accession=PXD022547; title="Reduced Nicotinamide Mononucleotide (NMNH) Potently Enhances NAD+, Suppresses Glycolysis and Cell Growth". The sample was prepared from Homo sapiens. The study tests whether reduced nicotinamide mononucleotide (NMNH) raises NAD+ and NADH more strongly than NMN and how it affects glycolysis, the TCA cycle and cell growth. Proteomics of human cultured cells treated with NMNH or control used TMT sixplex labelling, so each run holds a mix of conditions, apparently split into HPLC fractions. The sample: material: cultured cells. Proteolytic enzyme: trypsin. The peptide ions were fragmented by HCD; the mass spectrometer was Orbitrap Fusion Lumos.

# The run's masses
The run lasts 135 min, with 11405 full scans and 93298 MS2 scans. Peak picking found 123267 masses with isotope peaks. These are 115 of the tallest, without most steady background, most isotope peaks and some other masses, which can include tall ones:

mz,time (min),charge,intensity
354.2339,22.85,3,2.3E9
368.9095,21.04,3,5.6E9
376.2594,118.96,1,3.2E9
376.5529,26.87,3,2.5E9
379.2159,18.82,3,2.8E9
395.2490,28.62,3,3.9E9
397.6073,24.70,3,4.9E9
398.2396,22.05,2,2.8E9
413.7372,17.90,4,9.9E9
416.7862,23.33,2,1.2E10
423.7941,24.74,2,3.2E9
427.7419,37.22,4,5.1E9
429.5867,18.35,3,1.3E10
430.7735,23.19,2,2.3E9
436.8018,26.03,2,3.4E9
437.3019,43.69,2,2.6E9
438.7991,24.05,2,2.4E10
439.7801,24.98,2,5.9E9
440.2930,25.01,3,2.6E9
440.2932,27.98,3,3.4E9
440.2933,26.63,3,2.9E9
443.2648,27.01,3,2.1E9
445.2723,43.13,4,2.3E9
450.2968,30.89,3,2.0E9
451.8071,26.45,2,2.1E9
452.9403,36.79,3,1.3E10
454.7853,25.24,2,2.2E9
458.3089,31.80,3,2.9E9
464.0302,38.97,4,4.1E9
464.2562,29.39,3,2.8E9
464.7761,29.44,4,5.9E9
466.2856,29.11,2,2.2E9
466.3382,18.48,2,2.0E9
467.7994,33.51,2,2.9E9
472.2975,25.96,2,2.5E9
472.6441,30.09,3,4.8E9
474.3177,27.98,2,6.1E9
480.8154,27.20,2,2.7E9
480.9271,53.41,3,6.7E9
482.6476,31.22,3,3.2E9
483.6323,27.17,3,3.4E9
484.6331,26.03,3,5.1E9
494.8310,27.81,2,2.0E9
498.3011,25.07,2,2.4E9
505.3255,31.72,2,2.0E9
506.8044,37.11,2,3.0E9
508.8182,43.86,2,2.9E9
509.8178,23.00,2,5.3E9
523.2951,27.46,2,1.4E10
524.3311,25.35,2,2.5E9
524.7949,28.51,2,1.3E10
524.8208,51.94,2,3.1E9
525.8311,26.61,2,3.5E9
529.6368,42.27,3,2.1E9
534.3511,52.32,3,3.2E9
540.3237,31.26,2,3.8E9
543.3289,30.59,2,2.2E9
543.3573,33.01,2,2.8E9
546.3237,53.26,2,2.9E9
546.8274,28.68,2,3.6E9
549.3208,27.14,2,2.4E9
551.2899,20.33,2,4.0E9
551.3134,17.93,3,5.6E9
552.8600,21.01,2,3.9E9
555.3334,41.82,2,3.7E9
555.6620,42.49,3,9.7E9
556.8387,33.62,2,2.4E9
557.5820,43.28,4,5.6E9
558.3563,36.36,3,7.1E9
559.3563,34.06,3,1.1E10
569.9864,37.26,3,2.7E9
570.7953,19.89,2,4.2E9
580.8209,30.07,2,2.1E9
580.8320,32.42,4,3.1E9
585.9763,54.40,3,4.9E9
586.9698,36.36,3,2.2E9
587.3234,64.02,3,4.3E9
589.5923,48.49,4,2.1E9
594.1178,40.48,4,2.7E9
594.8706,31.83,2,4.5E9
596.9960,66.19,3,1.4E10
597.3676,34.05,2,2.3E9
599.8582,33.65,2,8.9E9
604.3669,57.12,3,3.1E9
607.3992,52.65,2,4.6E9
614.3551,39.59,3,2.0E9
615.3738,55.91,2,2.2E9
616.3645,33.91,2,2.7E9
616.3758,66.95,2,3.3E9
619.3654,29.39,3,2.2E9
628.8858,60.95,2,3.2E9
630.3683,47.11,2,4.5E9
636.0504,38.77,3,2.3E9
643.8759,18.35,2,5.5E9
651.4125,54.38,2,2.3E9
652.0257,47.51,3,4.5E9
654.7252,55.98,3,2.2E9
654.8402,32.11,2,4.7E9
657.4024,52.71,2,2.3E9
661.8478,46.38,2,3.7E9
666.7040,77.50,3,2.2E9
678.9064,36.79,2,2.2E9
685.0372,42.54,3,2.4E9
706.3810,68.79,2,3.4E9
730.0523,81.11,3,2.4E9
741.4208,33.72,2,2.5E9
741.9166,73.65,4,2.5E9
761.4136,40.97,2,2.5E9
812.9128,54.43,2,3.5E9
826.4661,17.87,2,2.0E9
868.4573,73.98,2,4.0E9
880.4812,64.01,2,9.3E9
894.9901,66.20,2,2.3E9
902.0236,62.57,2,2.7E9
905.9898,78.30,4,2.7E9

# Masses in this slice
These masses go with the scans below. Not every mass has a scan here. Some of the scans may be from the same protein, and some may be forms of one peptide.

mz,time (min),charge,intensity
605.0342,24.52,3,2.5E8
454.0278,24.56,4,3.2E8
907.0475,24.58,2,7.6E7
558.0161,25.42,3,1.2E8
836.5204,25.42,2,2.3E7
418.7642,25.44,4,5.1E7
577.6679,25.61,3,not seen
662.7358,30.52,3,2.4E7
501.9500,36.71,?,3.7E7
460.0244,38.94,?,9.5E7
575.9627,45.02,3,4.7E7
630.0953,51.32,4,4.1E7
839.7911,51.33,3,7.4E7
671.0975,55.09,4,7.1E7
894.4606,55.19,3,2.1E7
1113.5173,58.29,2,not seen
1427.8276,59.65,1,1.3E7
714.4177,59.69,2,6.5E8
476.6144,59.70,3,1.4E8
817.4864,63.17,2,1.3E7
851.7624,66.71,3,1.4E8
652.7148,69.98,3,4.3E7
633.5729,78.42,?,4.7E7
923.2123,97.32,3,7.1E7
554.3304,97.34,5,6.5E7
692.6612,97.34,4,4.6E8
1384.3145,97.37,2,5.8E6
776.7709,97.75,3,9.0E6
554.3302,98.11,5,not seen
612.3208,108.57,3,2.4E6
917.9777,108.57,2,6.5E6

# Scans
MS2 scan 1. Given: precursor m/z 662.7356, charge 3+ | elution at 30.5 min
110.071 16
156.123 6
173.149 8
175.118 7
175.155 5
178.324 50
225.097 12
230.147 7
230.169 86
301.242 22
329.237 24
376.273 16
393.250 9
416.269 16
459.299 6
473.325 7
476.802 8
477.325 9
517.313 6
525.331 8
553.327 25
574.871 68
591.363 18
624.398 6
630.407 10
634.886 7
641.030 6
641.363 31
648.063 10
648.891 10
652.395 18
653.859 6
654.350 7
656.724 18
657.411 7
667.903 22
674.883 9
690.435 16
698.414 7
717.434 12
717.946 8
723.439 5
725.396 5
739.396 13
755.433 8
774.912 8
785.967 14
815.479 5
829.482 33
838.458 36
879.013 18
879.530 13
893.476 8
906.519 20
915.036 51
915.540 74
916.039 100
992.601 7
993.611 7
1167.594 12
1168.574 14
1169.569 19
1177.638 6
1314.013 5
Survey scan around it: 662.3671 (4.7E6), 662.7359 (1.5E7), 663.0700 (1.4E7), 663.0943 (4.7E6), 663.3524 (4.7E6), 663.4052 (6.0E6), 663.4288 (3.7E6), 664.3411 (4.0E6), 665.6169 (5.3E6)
What it could be:
  [TMT6plex]-VSHVADTK[TMT6plex]VNTK[TMT6plex]: very high, 99%
Source protein: Melanoma-associated antigen D2 (MAGED2, Q9UNF1)
Labelled peaks:
  376.273 y1
  477.325 y2
  591.363 y3
  690.435 y4
  574.871 y6++
  667.903 y8++
  717.434 y9++
  785.967 y10++
  829.482 y11++
  329.237 b1
  416.269 b2
  553.327 b3
  652.395 b4
  838.458 b6
  648.891 b8++
  698.414 b9++
  755.433 b10++
  301.242 a1
  525.331 a3
  624.398 a4
  656.724 parent-H2O+++
  110.071 imm. H
  230.169 whole tag

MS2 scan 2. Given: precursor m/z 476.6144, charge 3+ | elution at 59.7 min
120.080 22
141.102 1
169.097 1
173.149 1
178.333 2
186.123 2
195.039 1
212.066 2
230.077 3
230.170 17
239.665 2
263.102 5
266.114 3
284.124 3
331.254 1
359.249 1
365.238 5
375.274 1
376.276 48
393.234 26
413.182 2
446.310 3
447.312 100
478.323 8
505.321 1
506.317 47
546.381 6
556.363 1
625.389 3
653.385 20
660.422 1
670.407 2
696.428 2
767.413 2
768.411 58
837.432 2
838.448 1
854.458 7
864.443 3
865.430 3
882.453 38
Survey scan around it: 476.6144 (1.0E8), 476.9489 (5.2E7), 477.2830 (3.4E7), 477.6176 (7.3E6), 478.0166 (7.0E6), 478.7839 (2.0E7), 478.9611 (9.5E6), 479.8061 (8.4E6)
What it could be:
  [TMT6plex]-YIFDNVAK[TMT6plex]: very high, 99%
Source protein: Reticulocalbin-1 (RCN1, Q15293)
Labelled peaks:
  376.276 y1
  447.312 y2
  546.381 y3
  660.422 y4
  393.234 b1
  506.317 b2
  653.385 b3
  768.411 b4
  882.453 b5
  359.249 y1-NH3
  864.443 b5-H2O
  865.430 b5-NH3
  365.238 a1
  478.323 a2
  625.389 a3
  854.458 a5
  230.077 internal DN
  263.102 internal FD
  120.080 imm. F
  230.170 whole tag

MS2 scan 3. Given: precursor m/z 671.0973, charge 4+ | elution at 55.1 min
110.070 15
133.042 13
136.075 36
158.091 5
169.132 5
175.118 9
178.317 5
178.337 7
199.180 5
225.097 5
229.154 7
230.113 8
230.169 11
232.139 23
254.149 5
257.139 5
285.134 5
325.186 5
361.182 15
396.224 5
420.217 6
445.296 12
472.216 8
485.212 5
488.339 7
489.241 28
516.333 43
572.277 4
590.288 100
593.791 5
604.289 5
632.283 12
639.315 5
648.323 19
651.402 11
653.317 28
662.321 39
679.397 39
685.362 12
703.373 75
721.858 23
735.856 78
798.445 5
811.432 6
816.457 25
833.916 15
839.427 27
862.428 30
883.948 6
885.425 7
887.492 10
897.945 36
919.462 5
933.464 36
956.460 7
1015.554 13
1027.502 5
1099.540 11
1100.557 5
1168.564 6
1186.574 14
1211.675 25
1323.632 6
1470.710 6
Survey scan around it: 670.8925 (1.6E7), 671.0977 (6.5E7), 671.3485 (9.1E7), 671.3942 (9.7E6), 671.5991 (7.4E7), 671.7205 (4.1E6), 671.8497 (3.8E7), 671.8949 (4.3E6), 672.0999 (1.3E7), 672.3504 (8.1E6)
What it could be:
  [TMT6plex]-KSAYC[Carbamidomethyl]PYSHFPVGAALLTQEGR: low, 60%
  K[TMT6plex]SAYC[Carbamidomethyl]PYSHFPVGAALLTQEGR: very low, 35%
Source protein: Cytidine deaminase (CDA, P32320)
Labelled peaks (best match):
  175.118 y1
  232.139 y2
  361.182 y3
  489.241 y4
  590.288 y5
  703.373 y6
  816.457 y7
  887.492 y8
  1015.554 y10
  1211.675 y12
  445.296 b2
  516.333 b3
  679.397 b4
  839.427 b5
  420.217 b5++
  1099.540 b7
  1186.574 b8
  593.791 b8++
  1323.632 b9
  662.321 b9++
  1470.710 b10
  735.856 b10++
  833.916 b12++
  862.428 b13++
  897.945 b14++
  933.464 b15++
  158.091 y1-NH3
  472.216 y4-NH3
  572.277 y5-H2O
  685.362 y6-H2O
  798.445 y7-H2O
  919.462 b6-NH3
  1168.564 b8-H2O
  653.317 b9-H2O++
  488.339 a3
  651.402 a4
  811.432 a5
  225.097 internal SH
  230.113 internal TQ
  254.149 internal PVG
  257.139 internal HF-CO
  285.134 internal HF
  325.186 internal PVGA
  396.224 internal PVGAA
  485.212 internal PYSH
  632.283 internal PYSHF
  110.070 imm. H
  133.042 imm. C(cam)
  136.075 imm. Y
  230.169 whole tag

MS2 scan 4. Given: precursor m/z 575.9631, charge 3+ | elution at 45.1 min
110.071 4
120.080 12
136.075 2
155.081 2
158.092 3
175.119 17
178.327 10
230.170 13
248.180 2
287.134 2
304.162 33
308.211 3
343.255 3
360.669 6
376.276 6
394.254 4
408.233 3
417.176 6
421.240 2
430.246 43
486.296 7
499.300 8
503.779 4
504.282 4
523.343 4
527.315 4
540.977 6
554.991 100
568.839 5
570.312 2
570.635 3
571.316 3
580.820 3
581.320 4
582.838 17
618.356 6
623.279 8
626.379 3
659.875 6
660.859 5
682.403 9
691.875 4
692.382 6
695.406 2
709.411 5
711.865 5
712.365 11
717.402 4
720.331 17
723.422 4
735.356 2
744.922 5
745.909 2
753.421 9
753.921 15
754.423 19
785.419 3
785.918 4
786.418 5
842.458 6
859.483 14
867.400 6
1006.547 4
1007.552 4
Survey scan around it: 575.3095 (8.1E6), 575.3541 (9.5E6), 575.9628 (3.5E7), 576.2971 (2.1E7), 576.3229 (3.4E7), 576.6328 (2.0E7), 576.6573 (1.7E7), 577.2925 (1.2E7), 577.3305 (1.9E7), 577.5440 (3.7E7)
What it could be:
  [TMT6plex]-RGTVTDFPGFDER: very high, 99%
Source protein: Annexin A5 (ANXA5, P08758)
Labelled peaks:
  175.119 y1
  304.162 y2
  623.279 y5
  720.331 y6
  360.669 y6++
  867.400 y7
  859.483 b6
  430.246 b6++
  1006.547 b7
  503.779 b7++
  580.820 b9++
  711.865 b11++
  158.092 y1-NH3
  287.134 y2-NH3
  527.315 b3-NH3
  626.379 b4-NH3
  842.458 b6-NH3
  421.240 b6-H2O++
  417.176 internal DFPG
  120.080 imm. F
  230.170 whole tag
  504.282 b7++ isotope
  581.320 b9++ isotope
  1007.552 b7 isotope

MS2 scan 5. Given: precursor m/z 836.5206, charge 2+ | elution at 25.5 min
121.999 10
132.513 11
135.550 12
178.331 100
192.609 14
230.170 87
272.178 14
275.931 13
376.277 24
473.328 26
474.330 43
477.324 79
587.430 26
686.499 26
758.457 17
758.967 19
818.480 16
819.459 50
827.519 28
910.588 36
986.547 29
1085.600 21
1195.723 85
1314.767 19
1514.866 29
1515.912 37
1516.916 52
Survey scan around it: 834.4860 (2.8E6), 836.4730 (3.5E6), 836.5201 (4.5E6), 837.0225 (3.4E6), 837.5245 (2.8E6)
What it could be:
  [TMT6plex]-K[TMT6plex]VSHVADTK[TMT6plex]: very high, 99%
Source protein: Melanoma-associated antigen D2 (MAGED2, Q9UNF1)
Labelled peaks:
  376.277 y1
  477.324 y2
  986.547 y7
  587.430 b1
  686.499 b2
  910.588 b4
  1195.723 b7
  827.519 parent-H2O++
  230.170 whole tag

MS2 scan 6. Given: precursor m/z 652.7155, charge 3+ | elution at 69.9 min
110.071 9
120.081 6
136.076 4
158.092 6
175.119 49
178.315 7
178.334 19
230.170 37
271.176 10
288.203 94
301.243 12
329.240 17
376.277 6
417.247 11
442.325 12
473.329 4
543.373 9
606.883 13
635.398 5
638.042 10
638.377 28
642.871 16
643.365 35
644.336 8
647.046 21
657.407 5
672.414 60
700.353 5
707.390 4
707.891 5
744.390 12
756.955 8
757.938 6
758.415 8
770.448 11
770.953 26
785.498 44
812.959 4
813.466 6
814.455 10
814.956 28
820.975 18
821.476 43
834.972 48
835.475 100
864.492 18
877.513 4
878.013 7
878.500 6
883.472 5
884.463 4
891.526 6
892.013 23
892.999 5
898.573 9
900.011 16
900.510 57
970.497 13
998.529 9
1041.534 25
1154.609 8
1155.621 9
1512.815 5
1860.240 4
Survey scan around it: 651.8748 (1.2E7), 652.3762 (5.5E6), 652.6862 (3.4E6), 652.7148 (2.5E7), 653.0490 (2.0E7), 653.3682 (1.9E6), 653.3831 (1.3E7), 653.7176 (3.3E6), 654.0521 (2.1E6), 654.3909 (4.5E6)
What it could be:
  [TMT6plex]-VLTEIIASRTPEELR: very high, 99%
Source protein: Annexin A5 (ANXA5, P08758)
Labelled peaks:
  175.119 y1
  288.203 y2
  417.247 y3
  744.390 y6
  642.871 y11++
  707.390 y12++
  814.455 y14++
  329.240 b1
  442.325 b2
  543.373 b3
  672.414 b4
  785.498 b5
  898.573 b6
  606.883 b9++
  657.407 b10++
  770.448 b12++
  834.972 b13++
  891.526 b14++
  158.092 y1-NH3
  271.176 y2-NH3
  883.472 y7-NH3
  970.497 y8-NH3
  1041.534 y9-NH3
  1154.609 y10-NH3
  301.243 a1
  647.046 parent-NH3+++
  230.170 whole tag
  707.891 y12++ isotope
  1155.621 y10-NH3 isotope

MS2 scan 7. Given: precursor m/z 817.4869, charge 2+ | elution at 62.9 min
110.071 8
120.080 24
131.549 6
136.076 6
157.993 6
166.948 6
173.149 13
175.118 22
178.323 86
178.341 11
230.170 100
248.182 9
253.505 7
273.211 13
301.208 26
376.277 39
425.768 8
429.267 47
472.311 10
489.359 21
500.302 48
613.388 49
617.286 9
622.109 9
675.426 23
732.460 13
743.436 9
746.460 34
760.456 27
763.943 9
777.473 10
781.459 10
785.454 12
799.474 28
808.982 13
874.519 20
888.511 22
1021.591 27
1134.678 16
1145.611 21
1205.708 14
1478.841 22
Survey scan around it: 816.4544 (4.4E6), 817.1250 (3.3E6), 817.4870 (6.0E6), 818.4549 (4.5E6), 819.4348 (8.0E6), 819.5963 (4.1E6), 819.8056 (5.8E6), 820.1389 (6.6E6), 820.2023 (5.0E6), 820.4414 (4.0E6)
What it could be:
  [TMT6plex]-AQALFQAGELK[TMT6plex]: very high, 99%
Source protein: Annexin A5 (ANXA5, P08758)
Labelled peaks:
  376.277 y1
  489.359 y2
  675.426 y4
  746.460 y5
  874.519 y6
  1021.591 y7
  1134.678 y8
  1205.708 y9
  301.208 b1
  429.267 b2
  500.302 b3
  613.388 b4
  760.456 b5
  888.511 b6
  1145.611 b9
  743.436 b5-NH3
  273.211 a1
  472.311 a3
  732.460 a5
  808.982 parent-NH3++
  120.080 imm. F
  230.170 whole tag

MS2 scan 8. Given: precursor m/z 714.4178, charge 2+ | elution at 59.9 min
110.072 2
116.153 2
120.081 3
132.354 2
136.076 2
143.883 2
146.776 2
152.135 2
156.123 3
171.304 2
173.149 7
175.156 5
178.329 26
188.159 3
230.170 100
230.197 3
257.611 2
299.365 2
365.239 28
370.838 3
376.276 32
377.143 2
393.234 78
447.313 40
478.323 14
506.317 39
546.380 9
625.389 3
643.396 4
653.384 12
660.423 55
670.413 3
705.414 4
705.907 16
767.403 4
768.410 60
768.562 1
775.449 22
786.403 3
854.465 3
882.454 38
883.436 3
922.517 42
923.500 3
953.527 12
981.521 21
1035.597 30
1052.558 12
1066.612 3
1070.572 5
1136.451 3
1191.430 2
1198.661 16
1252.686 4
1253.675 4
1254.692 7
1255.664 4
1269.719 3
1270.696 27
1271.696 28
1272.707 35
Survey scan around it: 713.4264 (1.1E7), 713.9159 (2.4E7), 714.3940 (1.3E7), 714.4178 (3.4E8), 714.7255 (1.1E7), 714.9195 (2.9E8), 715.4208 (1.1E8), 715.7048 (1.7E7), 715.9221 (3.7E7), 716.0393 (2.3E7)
Same neutral mass as scan 2, in a different charge state and at about the same time. Recurring here: scan 2's b2, b3, b4, b5, y1, y2, y3 and y4.
What it could be:
  [TMT6plex]-YIFDNVAK[TMT6plex]: very high, 99%
Source protein: Reticulocalbin-1 (RCN1, Q15293)
Labelled peaks:
  376.276 y1
  447.313 y2
  546.380 y3
  660.423 y4
  775.449 y5
  922.517 y6
  1035.597 y7
  393.234 b1
  506.317 b2
  653.384 b3
  768.410 b4
  882.454 b5
  981.521 b6
  1052.558 b7
  643.396 y4-NH3
  365.239 a1
  478.323 a2
  625.389 a3
  854.465 a5
  953.527 a6
  705.414 parent-H2O++
  705.907 parent-NH3++
  377.143 internal FDN
  120.081 imm. F
  136.076 imm. Y
  230.170 whole tag

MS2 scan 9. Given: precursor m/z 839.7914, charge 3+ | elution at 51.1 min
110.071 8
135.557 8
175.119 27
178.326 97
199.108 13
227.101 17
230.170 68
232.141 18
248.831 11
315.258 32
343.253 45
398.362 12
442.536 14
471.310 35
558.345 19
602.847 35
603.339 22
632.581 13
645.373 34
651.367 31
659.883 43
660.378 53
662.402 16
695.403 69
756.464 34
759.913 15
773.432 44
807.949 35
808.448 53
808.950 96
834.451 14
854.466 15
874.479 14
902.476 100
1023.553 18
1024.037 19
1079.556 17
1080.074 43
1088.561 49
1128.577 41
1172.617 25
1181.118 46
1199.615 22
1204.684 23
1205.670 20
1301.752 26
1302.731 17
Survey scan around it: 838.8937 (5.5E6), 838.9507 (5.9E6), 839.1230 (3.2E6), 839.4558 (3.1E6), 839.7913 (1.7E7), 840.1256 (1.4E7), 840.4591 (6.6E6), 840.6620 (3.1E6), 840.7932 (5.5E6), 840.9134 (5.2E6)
What it could be:
  [TMT6plex]-LQSSQEPEAPPPRDVALLQGR: very high, 99%
Source protein: Melanoma-associated antigen D2 (MAGED2, Q9UNF1)
Labelled peaks:
  175.119 y1
  232.141 y2
  756.464 y7
  659.883 y12++
  695.403 y13++
  759.913 y14++
  808.448 y15++
  1024.037 y19++
  343.253 b1
  471.310 b2
  558.345 b3
  645.373 b4
  773.432 b5
  902.476 b6
  1128.577 b8
  1199.615 b9
  854.466 y8-NH3
  1204.684 y11-NH3
  602.847 y11-NH3++
  1301.752 y12-NH3
  651.367 y12-NH3++
  1079.556 y20-NH3++
  315.258 a1
  874.479 a6
  199.108 internal EP-CO
  227.101 internal EP
  230.170 whole tag
  660.378 y12++ isotope
  808.950 y15++ isotope

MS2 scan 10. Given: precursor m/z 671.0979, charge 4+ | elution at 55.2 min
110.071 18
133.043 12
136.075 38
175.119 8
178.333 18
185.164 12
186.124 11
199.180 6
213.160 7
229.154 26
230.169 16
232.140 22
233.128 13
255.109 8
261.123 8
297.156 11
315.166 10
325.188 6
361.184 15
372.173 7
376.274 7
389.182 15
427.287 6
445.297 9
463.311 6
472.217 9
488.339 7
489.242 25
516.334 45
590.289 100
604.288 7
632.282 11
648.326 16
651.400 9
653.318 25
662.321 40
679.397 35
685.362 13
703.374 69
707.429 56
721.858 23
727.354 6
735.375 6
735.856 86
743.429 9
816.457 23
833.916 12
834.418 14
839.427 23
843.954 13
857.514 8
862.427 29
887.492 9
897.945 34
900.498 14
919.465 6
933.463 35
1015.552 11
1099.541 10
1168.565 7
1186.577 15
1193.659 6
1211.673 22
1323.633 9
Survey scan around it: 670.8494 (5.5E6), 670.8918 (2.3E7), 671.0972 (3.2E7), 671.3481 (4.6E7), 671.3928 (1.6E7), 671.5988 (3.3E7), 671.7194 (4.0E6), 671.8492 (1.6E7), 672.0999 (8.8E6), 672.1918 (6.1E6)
What it could be:
  K[TMT6plex]SAYC[Carbamidomethyl]PYSHFPVGAALLTQEGR: low, 50%
  [TMT6plex]-KSAYC[Carbamidomethyl]PYSHFPVGAALLTQEGR: low, 45%
Source protein: Cytidine deaminase (CDA, P32320)
Labelled peaks (best match):
  175.119 y1
  232.140 y2
  361.184 y3
  489.242 y4
  590.289 y5
  703.374 y6
  816.457 y7
  887.492 y8
  1015.552 y10
  1211.673 y12
  445.297 b2
  516.334 b3
  679.397 b4
  839.427 b5
  1099.541 b7
  1186.577 b8
  1323.633 b9
  662.321 b9++
  735.856 b10++
  833.916 b12++
  862.427 b13++
  897.945 b14++
  933.463 b15++
  472.217 y4-NH3
  685.362 y6-H2O
  1193.659 y12-H2O
  427.287 b2-H2O
  1168.565 b8-H2O
  653.318 b9-H2O++
  488.339 a3
  651.400 a4
  233.128 internal PY-CO
  261.123 internal PY
  325.188 internal PVGA
  632.282 internal PYSHF
  110.071 imm. H
  133.043 imm. C(cam)
  136.075 imm. Y
  230.169 whole tag
  834.418 b12++ isotope

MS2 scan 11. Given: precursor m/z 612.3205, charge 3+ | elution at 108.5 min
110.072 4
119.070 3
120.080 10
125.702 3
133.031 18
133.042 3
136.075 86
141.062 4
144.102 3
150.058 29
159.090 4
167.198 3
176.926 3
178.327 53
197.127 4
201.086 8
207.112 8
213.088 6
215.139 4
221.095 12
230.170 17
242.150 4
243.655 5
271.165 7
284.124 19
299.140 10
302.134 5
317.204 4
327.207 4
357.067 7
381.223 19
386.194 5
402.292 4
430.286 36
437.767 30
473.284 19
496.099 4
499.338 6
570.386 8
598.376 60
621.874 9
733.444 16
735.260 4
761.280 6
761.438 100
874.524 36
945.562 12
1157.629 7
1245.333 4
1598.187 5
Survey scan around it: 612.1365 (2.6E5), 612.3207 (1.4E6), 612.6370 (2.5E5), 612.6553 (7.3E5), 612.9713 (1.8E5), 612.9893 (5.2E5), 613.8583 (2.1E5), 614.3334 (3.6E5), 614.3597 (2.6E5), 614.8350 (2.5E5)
What it could be:
  [TMT6plex]-SIPAYLAETLYYAM: very high, 99%
Source protein: Annexin A5 (ANXA5, P08758)
Labelled peaks:
  150.058 y1
  221.095 y2
  317.204 b1
  430.286 b2
  598.376 b4
  761.438 b5
  874.524 b6
  945.562 b7
  1157.629 b9-H2O
  402.292 a2
  499.338 a3
  733.444 a5
  197.127 internal TL-H2O
  201.086 internal AE
  215.139 internal TL
  284.124 internal AET-H2O
  302.134 internal AET
  136.075 imm. Y
  230.170 whole tag

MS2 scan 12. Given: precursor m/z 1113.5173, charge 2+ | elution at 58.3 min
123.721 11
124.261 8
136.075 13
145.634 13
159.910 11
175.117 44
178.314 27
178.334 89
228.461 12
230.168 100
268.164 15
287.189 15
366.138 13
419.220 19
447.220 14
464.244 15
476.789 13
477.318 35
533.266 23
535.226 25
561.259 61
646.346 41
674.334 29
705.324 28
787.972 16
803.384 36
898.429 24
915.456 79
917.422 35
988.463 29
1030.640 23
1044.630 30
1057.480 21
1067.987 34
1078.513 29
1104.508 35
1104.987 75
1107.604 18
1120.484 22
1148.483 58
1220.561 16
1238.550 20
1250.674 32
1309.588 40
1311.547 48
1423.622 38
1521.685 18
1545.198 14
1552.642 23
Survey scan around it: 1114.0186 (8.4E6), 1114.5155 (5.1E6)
What it could be:
  [TMT6plex]-GC[Carbamidomethyl]NIENAC[Carbamidomethyl]YPLGIC[Carbamidomethyl]AER: very high, 99%
Source protein: Cytidine deaminase (CDA, P32320)
Labelled peaks:
  175.117 y1
  535.226 y4
  705.324 y6
  915.456 y8
  1078.513 y9
  1238.550 y10
  1309.588 y11
  1423.622 y12
  287.189 b1
  447.220 b2
  561.259 b3
  674.334 b4
  803.384 b5
  917.422 b6
  988.463 b7
  1148.483 b8
  1311.547 b9
  1521.685 b11
  898.429 y8-NH3
  1220.561 y10-H2O
  419.220 a2
  533.266 a3
  646.346 a4
  1104.508 parent-H2O++
  1104.987 parent-NH3++
  268.164 internal PLG
  136.075 imm. Y
  230.168 whole tag

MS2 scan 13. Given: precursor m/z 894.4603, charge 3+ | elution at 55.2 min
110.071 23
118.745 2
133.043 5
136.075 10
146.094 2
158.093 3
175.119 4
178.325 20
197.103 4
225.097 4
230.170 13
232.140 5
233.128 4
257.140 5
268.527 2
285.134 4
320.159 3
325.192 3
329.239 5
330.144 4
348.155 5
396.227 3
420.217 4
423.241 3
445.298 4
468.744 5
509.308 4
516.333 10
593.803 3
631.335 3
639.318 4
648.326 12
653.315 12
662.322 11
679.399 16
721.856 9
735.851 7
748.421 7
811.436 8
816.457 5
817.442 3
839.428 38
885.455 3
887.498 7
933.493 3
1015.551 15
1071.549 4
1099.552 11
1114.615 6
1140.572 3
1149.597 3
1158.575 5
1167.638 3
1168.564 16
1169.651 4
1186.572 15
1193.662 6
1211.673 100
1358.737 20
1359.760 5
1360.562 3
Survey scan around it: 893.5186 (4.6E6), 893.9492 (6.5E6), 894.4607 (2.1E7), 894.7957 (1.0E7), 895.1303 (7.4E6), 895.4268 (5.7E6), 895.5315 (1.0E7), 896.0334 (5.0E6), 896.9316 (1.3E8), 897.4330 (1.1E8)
What it could be:
  [TMT6plex]-KSAYC[Carbamidomethyl]PYSHFPVGAALLTQEGR: moderate, 75%
  K[TMT6plex]SAYC[Carbamidomethyl]PYSHFPVGAALLTQEGR: very low, 25%
Source protein: Cytidine deaminase (CDA, P32320)
Labelled peaks (best match):
  175.119 y1
  232.140 y2
  816.457 y7
  887.498 y8
  1015.551 y10
  1114.615 y11
  1211.673 y12
  1358.737 y13
  445.298 b2
  516.333 b3
  679.399 b4
  839.428 b5
  420.217 b5++
  468.744 b6++
  1099.552 b7
  1186.572 b8
  662.322 b9++
  735.851 b10++
  158.093 y1-NH3
  1193.662 y12-H2O
  1168.564 b8-H2O
  653.315 b9-H2O++
  811.436 a5
  1071.549 a7
  1158.575 a8
  197.103 internal SH-CO
  225.097 internal SH
  257.140 internal HF-CO
  285.134 internal HF
  330.144 internal PYS-H2O
  348.155 internal PYS
  509.308 internal PVGAAL
  110.071 imm. H
  133.043 imm. C(cam)
  136.075 imm. Y
  230.170 whole tag

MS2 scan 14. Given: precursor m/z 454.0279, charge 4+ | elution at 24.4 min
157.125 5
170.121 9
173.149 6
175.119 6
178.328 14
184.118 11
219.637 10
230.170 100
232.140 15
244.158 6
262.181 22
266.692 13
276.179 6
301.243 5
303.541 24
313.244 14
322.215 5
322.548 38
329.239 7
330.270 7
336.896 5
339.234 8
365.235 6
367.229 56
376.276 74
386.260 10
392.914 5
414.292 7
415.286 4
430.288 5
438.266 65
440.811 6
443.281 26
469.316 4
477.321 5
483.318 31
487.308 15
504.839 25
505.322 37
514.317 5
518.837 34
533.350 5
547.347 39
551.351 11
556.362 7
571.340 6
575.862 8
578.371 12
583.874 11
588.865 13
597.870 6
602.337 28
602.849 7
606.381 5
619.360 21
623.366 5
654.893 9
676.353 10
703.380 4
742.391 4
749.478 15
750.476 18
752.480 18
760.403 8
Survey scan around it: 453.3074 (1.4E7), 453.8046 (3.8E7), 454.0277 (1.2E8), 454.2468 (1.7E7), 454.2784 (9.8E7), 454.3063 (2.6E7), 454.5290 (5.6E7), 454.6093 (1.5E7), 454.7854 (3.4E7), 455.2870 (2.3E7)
What it could be:
  [TMT6plex]-HALK[TMT6plex]GAGTNEK[TMT6plex]: very high, 99%
Source protein: Annexin A5 (ANXA5, P08758)
Labelled peaks:
  376.276 y1
  505.322 y2
  619.360 y3
  367.229 b1
  184.118 b1++
  438.266 b2
  219.637 b2++
  551.351 b3
  276.179 b3++
  303.541 b4+++
  483.318 b5++
  322.548 b5+++
  518.837 b6++
  547.347 b7++
  365.235 b7+++
  597.870 b8++
  654.893 b9++
  487.308 y2-H2O
  244.158 y2-H2O++
  602.337 y3-NH3
  703.380 y4-NH3
  760.403 y5-NH3
  623.366 y8-NH3++
  588.865 b8-H2O++
  339.234 a1
  415.286 internal K[TMT6plex]G
  230.170 whole tag

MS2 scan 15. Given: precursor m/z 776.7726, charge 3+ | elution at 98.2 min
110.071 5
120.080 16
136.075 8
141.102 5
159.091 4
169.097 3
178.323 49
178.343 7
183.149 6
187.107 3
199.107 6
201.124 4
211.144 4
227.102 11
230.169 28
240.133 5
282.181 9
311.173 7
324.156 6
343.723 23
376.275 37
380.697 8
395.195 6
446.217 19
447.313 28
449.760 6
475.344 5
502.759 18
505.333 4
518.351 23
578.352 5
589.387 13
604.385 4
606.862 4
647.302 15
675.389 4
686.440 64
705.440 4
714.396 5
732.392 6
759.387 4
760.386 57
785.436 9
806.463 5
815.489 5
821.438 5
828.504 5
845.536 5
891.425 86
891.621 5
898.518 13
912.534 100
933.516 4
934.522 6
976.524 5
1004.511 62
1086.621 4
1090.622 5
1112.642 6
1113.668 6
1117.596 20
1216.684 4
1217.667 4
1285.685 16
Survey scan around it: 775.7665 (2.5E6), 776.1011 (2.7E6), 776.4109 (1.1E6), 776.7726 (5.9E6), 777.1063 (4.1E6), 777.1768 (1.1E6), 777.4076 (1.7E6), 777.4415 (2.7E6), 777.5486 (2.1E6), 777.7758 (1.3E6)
What it could be:
  [TMT6plex]-AC[Carbamidomethyl]EGLMLLVSLPEPAAAK[TMT6plex]: very high, 99%
Source protein: FHF complex subunit HOOK interacting protein 2A (FHIP2A, Q5W0V3)
Labelled peaks:
  376.275 y1
  447.313 y2
  518.351 y3
  589.387 y4
  686.440 y5
  343.723 y5++
  815.489 y6
  912.534 y7
  1112.642 y9
  647.302 b4
  760.386 b5
  891.425 b6
  1004.511 b7
  1117.596 b8
  1285.685 b10-H2O
  732.392 a5
  141.102 internal PA-CO
  169.097 internal PA
  183.149 internal LP-CO
  187.107 internal VS
  199.107 internal PE-CO
  201.124 internal SL
  211.144 internal LP
  227.102 internal PE
  240.133 internal PAA
  311.173 internal PAAA
  324.156 internal PEP
  395.195 internal PEPA
  230.169 whole tag

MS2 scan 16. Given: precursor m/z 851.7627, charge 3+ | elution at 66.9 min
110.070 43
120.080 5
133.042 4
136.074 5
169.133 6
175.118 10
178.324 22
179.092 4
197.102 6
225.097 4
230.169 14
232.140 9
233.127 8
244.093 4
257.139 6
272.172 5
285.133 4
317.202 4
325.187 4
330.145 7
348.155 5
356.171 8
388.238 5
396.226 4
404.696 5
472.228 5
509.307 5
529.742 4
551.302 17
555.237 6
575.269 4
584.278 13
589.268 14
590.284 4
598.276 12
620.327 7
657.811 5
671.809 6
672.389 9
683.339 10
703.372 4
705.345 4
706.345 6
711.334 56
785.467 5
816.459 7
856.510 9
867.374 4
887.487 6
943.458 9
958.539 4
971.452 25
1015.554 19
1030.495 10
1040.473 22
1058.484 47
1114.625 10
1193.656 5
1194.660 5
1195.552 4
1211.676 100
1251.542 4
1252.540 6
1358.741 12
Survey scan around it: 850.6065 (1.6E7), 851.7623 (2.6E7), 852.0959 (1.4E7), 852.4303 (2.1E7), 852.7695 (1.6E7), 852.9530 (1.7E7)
What it could be:
  [TMT6plex]-SAYC[Carbamidomethyl]PYSHFPVGAALLTQEGR: very high, 99%
Source protein: Cytidine deaminase (CDA, P32320)
Labelled peaks:
  175.118 y1
  232.140 y2
  590.284 y5
  703.372 y6
  816.459 y7
  887.487 y8
  958.539 y9
  1015.554 y10
  1114.625 y11
  1211.676 y12
  1358.741 y13
  317.202 b1
  388.238 b2
  551.302 b3
  711.334 b4
  971.452 b6
  1058.484 b7
  1195.552 b8
  598.276 b8++
  671.809 b9++
  1193.656 y12-H2O
  1194.660 y12-NH3
  1040.473 b7-H2O
  589.268 b8-H2O++
  683.339 a4
  943.458 a6
  1030.495 a7
  197.102 internal SH-CO
  225.097 internal SH
  257.139 internal HF-CO
  285.133 internal HF
  325.187 internal PVGA
  330.145 internal PYS-H2O
  348.155 internal PYS
  396.226 internal PVGAA
  509.307 internal PVGAAL
  110.070 imm. H
  120.080 imm. F
  133.042 imm. C(cam)
  136.074 imm. Y
  230.169 whole tag

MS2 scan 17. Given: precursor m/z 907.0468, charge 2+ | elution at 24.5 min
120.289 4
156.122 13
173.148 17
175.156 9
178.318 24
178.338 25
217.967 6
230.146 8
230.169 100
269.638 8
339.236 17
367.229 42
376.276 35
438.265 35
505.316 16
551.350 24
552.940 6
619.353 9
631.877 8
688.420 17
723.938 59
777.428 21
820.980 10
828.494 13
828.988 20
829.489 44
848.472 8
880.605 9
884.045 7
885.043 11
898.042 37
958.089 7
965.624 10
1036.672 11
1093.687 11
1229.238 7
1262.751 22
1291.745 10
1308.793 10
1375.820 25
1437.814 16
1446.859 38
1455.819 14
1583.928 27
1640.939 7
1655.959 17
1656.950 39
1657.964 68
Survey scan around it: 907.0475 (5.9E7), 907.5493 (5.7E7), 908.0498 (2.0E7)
The same neutral mass as scan 14, in a different charge state and at about the same time. Shared peaks include that scan's b1, b2, b3, y1, y2 and y3.
What it could be:
  [TMT6plex]-HALK[TMT6plex]GAGTNEK[TMT6plex]: very high, 99%
Source protein: Annexin A5 (ANXA5, P08758)
Labelled peaks:
  376.276 y1
  505.316 y2
  619.353 y3
  777.428 y5
  848.472 y6
  1262.751 y8
  631.877 y8++
  1375.820 y9
  688.420 y9++
  1446.859 y10
  723.938 y10++
  367.229 b1
  438.265 b2
  551.350 b3
  965.624 b5
  1036.672 b6
  1093.687 b7
  1308.793 b9
  1437.814 b10
  1291.745 b9-NH3
  339.236 a1
  898.042 parent-H2O++
  230.169 whole tag

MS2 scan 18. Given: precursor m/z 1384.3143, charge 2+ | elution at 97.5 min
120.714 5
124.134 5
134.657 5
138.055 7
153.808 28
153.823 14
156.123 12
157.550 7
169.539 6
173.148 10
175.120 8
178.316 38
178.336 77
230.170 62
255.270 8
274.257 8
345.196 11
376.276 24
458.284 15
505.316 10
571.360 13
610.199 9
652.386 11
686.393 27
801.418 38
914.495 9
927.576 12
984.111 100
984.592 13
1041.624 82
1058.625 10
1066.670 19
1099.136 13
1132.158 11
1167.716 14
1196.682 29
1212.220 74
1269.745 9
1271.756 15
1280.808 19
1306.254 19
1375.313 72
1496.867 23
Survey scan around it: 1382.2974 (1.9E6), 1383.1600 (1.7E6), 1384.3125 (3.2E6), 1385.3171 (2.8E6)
What it could be:
  [TMT6plex]-DLLDDLK[TMT6plex]SELTGK[TMT6plex]FEK[TMT6plex]: very high, 99%
Source protein: Annexin A5 (ANXA5, P08758)
Labelled peaks:
  376.276 y1
  505.316 y2
  652.386 y3
  1066.670 y5
  1167.716 y6
  1280.808 y7
  1496.867 y9
  927.576 y10++
  984.111 y11++
  1041.624 y12++
  1099.136 y13++
  1212.220 y15++
  345.196 b1
  458.284 b2
  571.360 b3
  686.393 b4
  801.418 b5
  914.495 b6
  1271.756 b7
  1058.625 b13++
  1132.158 b14++
  1196.682 b15++
  1375.313 parent-H2O++
  230.170 whole tag

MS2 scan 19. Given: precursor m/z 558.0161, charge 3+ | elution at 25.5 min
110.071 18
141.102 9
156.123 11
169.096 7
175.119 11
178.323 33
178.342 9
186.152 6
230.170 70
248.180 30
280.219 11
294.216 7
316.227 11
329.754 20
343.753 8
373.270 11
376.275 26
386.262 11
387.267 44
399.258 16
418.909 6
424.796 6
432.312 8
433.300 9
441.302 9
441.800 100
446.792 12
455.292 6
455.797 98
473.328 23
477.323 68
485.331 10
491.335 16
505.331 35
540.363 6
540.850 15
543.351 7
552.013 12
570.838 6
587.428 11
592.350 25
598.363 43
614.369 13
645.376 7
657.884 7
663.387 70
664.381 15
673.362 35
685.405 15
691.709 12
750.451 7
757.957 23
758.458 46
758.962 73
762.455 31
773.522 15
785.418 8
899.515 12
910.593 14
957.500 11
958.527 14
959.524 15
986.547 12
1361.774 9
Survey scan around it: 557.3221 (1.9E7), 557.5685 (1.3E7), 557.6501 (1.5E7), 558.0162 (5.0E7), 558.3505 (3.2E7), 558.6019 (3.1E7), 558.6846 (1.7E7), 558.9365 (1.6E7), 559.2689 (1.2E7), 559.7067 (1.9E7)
Same neutral mass as scan 5, at another charge and at about the same time. The peaks in common include scan 5's b1, b4, y1, y2 and y7.
What it could be:
  [TMT6plex]-K[TMT6plex]VSHVADTK[TMT6plex]: very high, 99%
Source protein: Melanoma-associated antigen D2 (MAGED2, Q9UNF1)
Labelled peaks:
  376.275 y1
  477.323 y2
  592.350 y3
  663.387 y4
  762.455 y5
  899.515 y6
  986.547 y7
  587.428 b1
  294.216 b1++
  343.753 b2++
  773.522 b3
  387.267 b3++
  910.593 b4
  455.797 b4++
  505.331 b5++
  540.850 b6++
  598.363 b7++
  645.376 y4-H2O
  446.792 b4-H2O++
  552.013 parent-H2O+++
  110.071 imm. H
  230.170 whole tag

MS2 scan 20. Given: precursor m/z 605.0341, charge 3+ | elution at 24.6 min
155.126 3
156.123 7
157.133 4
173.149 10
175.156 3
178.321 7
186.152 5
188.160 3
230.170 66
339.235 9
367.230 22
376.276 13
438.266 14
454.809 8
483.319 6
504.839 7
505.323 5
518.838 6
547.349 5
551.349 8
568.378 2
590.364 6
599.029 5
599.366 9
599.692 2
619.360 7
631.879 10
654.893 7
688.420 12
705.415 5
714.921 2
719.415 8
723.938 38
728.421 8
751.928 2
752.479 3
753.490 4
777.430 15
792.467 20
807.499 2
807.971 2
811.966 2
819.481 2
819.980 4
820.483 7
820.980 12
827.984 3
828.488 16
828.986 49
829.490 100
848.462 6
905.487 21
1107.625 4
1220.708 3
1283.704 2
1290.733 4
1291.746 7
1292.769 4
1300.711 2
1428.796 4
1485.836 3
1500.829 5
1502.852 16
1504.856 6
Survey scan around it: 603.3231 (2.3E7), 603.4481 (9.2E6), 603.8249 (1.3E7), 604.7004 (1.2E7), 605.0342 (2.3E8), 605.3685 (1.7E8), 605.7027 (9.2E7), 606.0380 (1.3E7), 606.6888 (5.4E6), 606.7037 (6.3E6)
The same neutral mass as scan 17, at another charge and at about the same time. Shared peaks include scan 17's y1, y2, y3, y5, y6, y8++, y9++ and y10++.
What it could be:
  [TMT6plex]-HALK[TMT6plex]GAGTNEK[TMT6plex]: very high, 99%
Source protein: Annexin A5 (ANXA5, P08758)
Labelled peaks:
  376.276 y1
  505.323 y2
  619.360 y3
  777.430 y5
  848.462 y6
  905.487 y7
  631.879 y8++
  688.420 y9++
  723.938 y10++
  367.230 b1
  438.266 b2
  551.349 b3
  454.809 b4++
  483.319 b5++
  518.838 b6++
  547.349 b7++
  654.893 b9++
  719.415 b10++
  1291.746 b9-NH3
  339.235 a1
  599.029 parent-H2O+++
  599.366 parent-NH3+++
  230.170 whole tag

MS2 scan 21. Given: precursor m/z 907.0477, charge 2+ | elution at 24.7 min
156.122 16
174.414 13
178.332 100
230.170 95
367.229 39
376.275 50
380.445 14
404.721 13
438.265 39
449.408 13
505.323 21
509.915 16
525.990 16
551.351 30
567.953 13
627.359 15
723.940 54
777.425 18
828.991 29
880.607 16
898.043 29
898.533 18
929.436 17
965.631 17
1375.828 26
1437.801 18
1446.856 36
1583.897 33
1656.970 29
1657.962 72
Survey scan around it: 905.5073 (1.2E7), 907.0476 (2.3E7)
The same neutral mass as scan 20, in a different charge state and at about the same time. Shared peaks include that scan's b1, b2, b3, y1, y2, y5 and y10++.
What it could be:
  [TMT6plex]-HALK[TMT6plex]GAGTNEK[TMT6plex]: very high, 99%
Source protein: Annexin A5 (ANXA5, P08758)
Labelled peaks:
  376.275 y1
  505.323 y2
  777.425 y5
  1375.828 y9
  1446.856 y10
  723.940 y10++
  367.229 b1
  438.265 b2
  551.351 b3
  965.631 b5
  1437.801 b10
  898.043 parent-H2O++
  898.533 parent-NH3++
  230.170 whole tag

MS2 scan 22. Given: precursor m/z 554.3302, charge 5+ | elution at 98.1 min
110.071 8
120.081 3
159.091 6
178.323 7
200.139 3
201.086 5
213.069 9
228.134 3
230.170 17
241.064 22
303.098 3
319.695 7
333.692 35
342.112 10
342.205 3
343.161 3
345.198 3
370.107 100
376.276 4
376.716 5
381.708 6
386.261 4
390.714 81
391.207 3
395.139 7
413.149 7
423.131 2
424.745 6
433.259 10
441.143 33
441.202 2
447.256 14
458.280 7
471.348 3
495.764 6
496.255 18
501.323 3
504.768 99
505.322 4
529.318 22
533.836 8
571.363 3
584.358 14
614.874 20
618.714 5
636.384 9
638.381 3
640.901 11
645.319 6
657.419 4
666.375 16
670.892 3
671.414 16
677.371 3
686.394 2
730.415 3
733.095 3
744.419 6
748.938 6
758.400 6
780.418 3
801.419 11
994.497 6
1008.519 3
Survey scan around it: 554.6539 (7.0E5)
Same neutral mass as scan 18, in a different charge state. Recurring here: scan 18's b1, b2, b3, b4, b5, y1 and y2.
What it could be:
  [TMT6plex]-DLLDDLK[TMT6plex]SELTGK[TMT6plex]FEK[TMT6plex]: high, 90%
Source protein: Annexin A5 (ANXA5, P08758)
Labelled peaks:
  376.276 y1
  505.322 y2
  533.836 y5++
  584.358 y6++
  640.901 y7++
  748.938 y9++
  618.714 y10+++
  733.095 y13+++
  345.198 b1
  458.280 b2
  571.363 b3
  686.394 b4
  801.419 b5
  636.384 b7++
  744.419 b9++
  670.892 b8-H2O++
  120.081 imm. F
  230.170 whole tag

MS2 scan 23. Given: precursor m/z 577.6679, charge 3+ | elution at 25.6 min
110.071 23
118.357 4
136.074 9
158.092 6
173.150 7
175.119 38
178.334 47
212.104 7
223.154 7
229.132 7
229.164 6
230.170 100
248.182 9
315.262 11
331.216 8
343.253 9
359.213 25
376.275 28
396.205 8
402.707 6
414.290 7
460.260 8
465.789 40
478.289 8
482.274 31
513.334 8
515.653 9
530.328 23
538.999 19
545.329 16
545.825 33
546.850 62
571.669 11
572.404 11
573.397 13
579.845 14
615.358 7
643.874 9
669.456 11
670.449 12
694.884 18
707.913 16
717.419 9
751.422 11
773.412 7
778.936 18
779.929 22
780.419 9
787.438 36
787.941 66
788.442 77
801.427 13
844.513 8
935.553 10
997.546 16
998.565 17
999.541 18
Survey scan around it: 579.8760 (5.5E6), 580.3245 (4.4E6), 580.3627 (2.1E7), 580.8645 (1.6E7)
What it could be:
  [TMT6plex]-LANSADK[TMT6plex]QQAAR: very high, 99%
Source protein: Transmembrane and coiled-coil domains protein 1 (TMCC1, O94876)
Labelled peaks:
  175.119 y1
  465.789 y6++
  343.253 b1
  414.290 b2
  615.358 b4
  801.427 b6
  579.845 b7++
  643.874 b8++
  778.936 b11++
  158.092 y1-NH3
  229.132 y2-NH3
  315.262 a1
  571.669 parent-H2O+++
  230.170 whole tag

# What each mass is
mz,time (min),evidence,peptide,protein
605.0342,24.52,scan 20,[TMT6plex]-HALK[TMT6plex]GAGTNEK[TMT6plex],ANXA5
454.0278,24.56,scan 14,[TMT6plex]-HALK[TMT6plex]GAGTNEK[TMT6plex],ANXA5
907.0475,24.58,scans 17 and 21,[TMT6plex]-HALK[TMT6plex]GAGTNEK[TMT6plex],ANXA5
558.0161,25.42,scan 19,[TMT6plex]-K[TMT6plex]VSHVADTK[TMT6plex],MAGED2
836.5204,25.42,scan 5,[TMT6plex]-K[TMT6plex]VSHVADTK[TMT6plex],MAGED2
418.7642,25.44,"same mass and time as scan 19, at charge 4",[TMT6plex]-K[TMT6plex]VSHVADTK[TMT6plex],MAGED2
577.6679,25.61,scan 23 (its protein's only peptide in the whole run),[TMT6plex]-LANSADK[TMT6plex]QQAAR,TMCC1 (rests on one peptide)
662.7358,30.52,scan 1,[TMT6plex]-VSHVADTK[TMT6plex]VNTK[TMT6plex],MAGED2
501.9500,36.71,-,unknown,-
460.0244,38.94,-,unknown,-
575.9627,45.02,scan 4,[TMT6plex]-RGTVTDFPGFDER,ANXA5
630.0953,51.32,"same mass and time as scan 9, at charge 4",[TMT6plex]-LQSSQEPEAPPPRDVALLQGR,MAGED2
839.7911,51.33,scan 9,[TMT6plex]-LQSSQEPEAPPPRDVALLQGR,MAGED2
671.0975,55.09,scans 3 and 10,[TMT6plex]-KSAYC[Carbamidomethyl]PYSHFPVGAALLTQEGR (site uncertain),CDA
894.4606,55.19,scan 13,[TMT6plex]-KSAYC[Carbamidomethyl]PYSHFPVGAALLTQEGR (site uncertain),CDA
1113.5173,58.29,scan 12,[TMT6plex]-GC[Carbamidomethyl]NIENAC[Carbamidomethyl]YPLGIC[Carbamidomethyl]AER,CDA
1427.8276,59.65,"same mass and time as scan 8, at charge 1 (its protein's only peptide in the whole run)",[TMT6plex]-YIFDNVAK[TMT6plex],RCN1 (rests on one peptide)
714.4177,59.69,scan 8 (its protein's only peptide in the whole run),[TMT6plex]-YIFDNVAK[TMT6plex],RCN1 (rests on one peptide)
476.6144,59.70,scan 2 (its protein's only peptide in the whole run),[TMT6plex]-YIFDNVAK[TMT6plex],RCN1 (rests on one peptide)
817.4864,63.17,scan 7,[TMT6plex]-AQALFQAGELK[TMT6plex],ANXA5
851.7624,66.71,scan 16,[TMT6plex]-SAYC[Carbamidomethyl]PYSHFPVGAALLTQEGR,CDA
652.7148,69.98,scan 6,[TMT6plex]-VLTEIIASRTPEELR,ANXA5
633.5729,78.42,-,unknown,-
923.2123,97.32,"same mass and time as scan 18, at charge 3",[TMT6plex]-DLLDDLK[TMT6plex]SELTGK[TMT6plex]FEK[TMT6plex],ANXA5
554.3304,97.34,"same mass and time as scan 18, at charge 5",[TMT6plex]-DLLDDLK[TMT6plex]SELTGK[TMT6plex]FEK[TMT6plex],ANXA5
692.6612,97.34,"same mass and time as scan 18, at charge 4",[TMT6plex]-DLLDDLK[TMT6plex]SELTGK[TMT6plex]FEK[TMT6plex],ANXA5
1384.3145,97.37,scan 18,[TMT6plex]-DLLDDLK[TMT6plex]SELTGK[TMT6plex]FEK[TMT6plex],ANXA5
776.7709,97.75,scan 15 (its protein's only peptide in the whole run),[TMT6plex]-AC[Carbamidomethyl]EGLMLLVSLPEPAAAK[TMT6plex],FHIP2A (rests on one peptide)
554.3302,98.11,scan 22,[TMT6plex]-DLLDDLK[TMT6plex]SELTGK[TMT6plex]FEK[TMT6plex],ANXA5
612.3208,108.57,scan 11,[TMT6plex]-SIPAYLAETLYYAM,ANXA5
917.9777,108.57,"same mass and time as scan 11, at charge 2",[TMT6plex]-SIPAYLAETLYYAM,ANXA5

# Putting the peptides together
- Scans 1, 5, 9 and 19: 3 peptides of Melanoma-associated antigen D2 (MAGED2, Q9UNF1). These scans cover residues 125-137 and 262-282 of its 606 residues.
- Scans 3, 10, 12, 13 and 16: 3 peptides of Cytidine deaminase (CDA, P32320). These scans cover residues 27-48 and 52-68 of its 146 residues.
- Scans 4, 6, 7, 11, 14, 17, 18, 20, 21 and 22: 6 peptides of Annexin A5 (ANXA5, P08758). These scans cover residues 6-18, 64-79, 98-123, 176-186 and 246-259 of its 320 residues.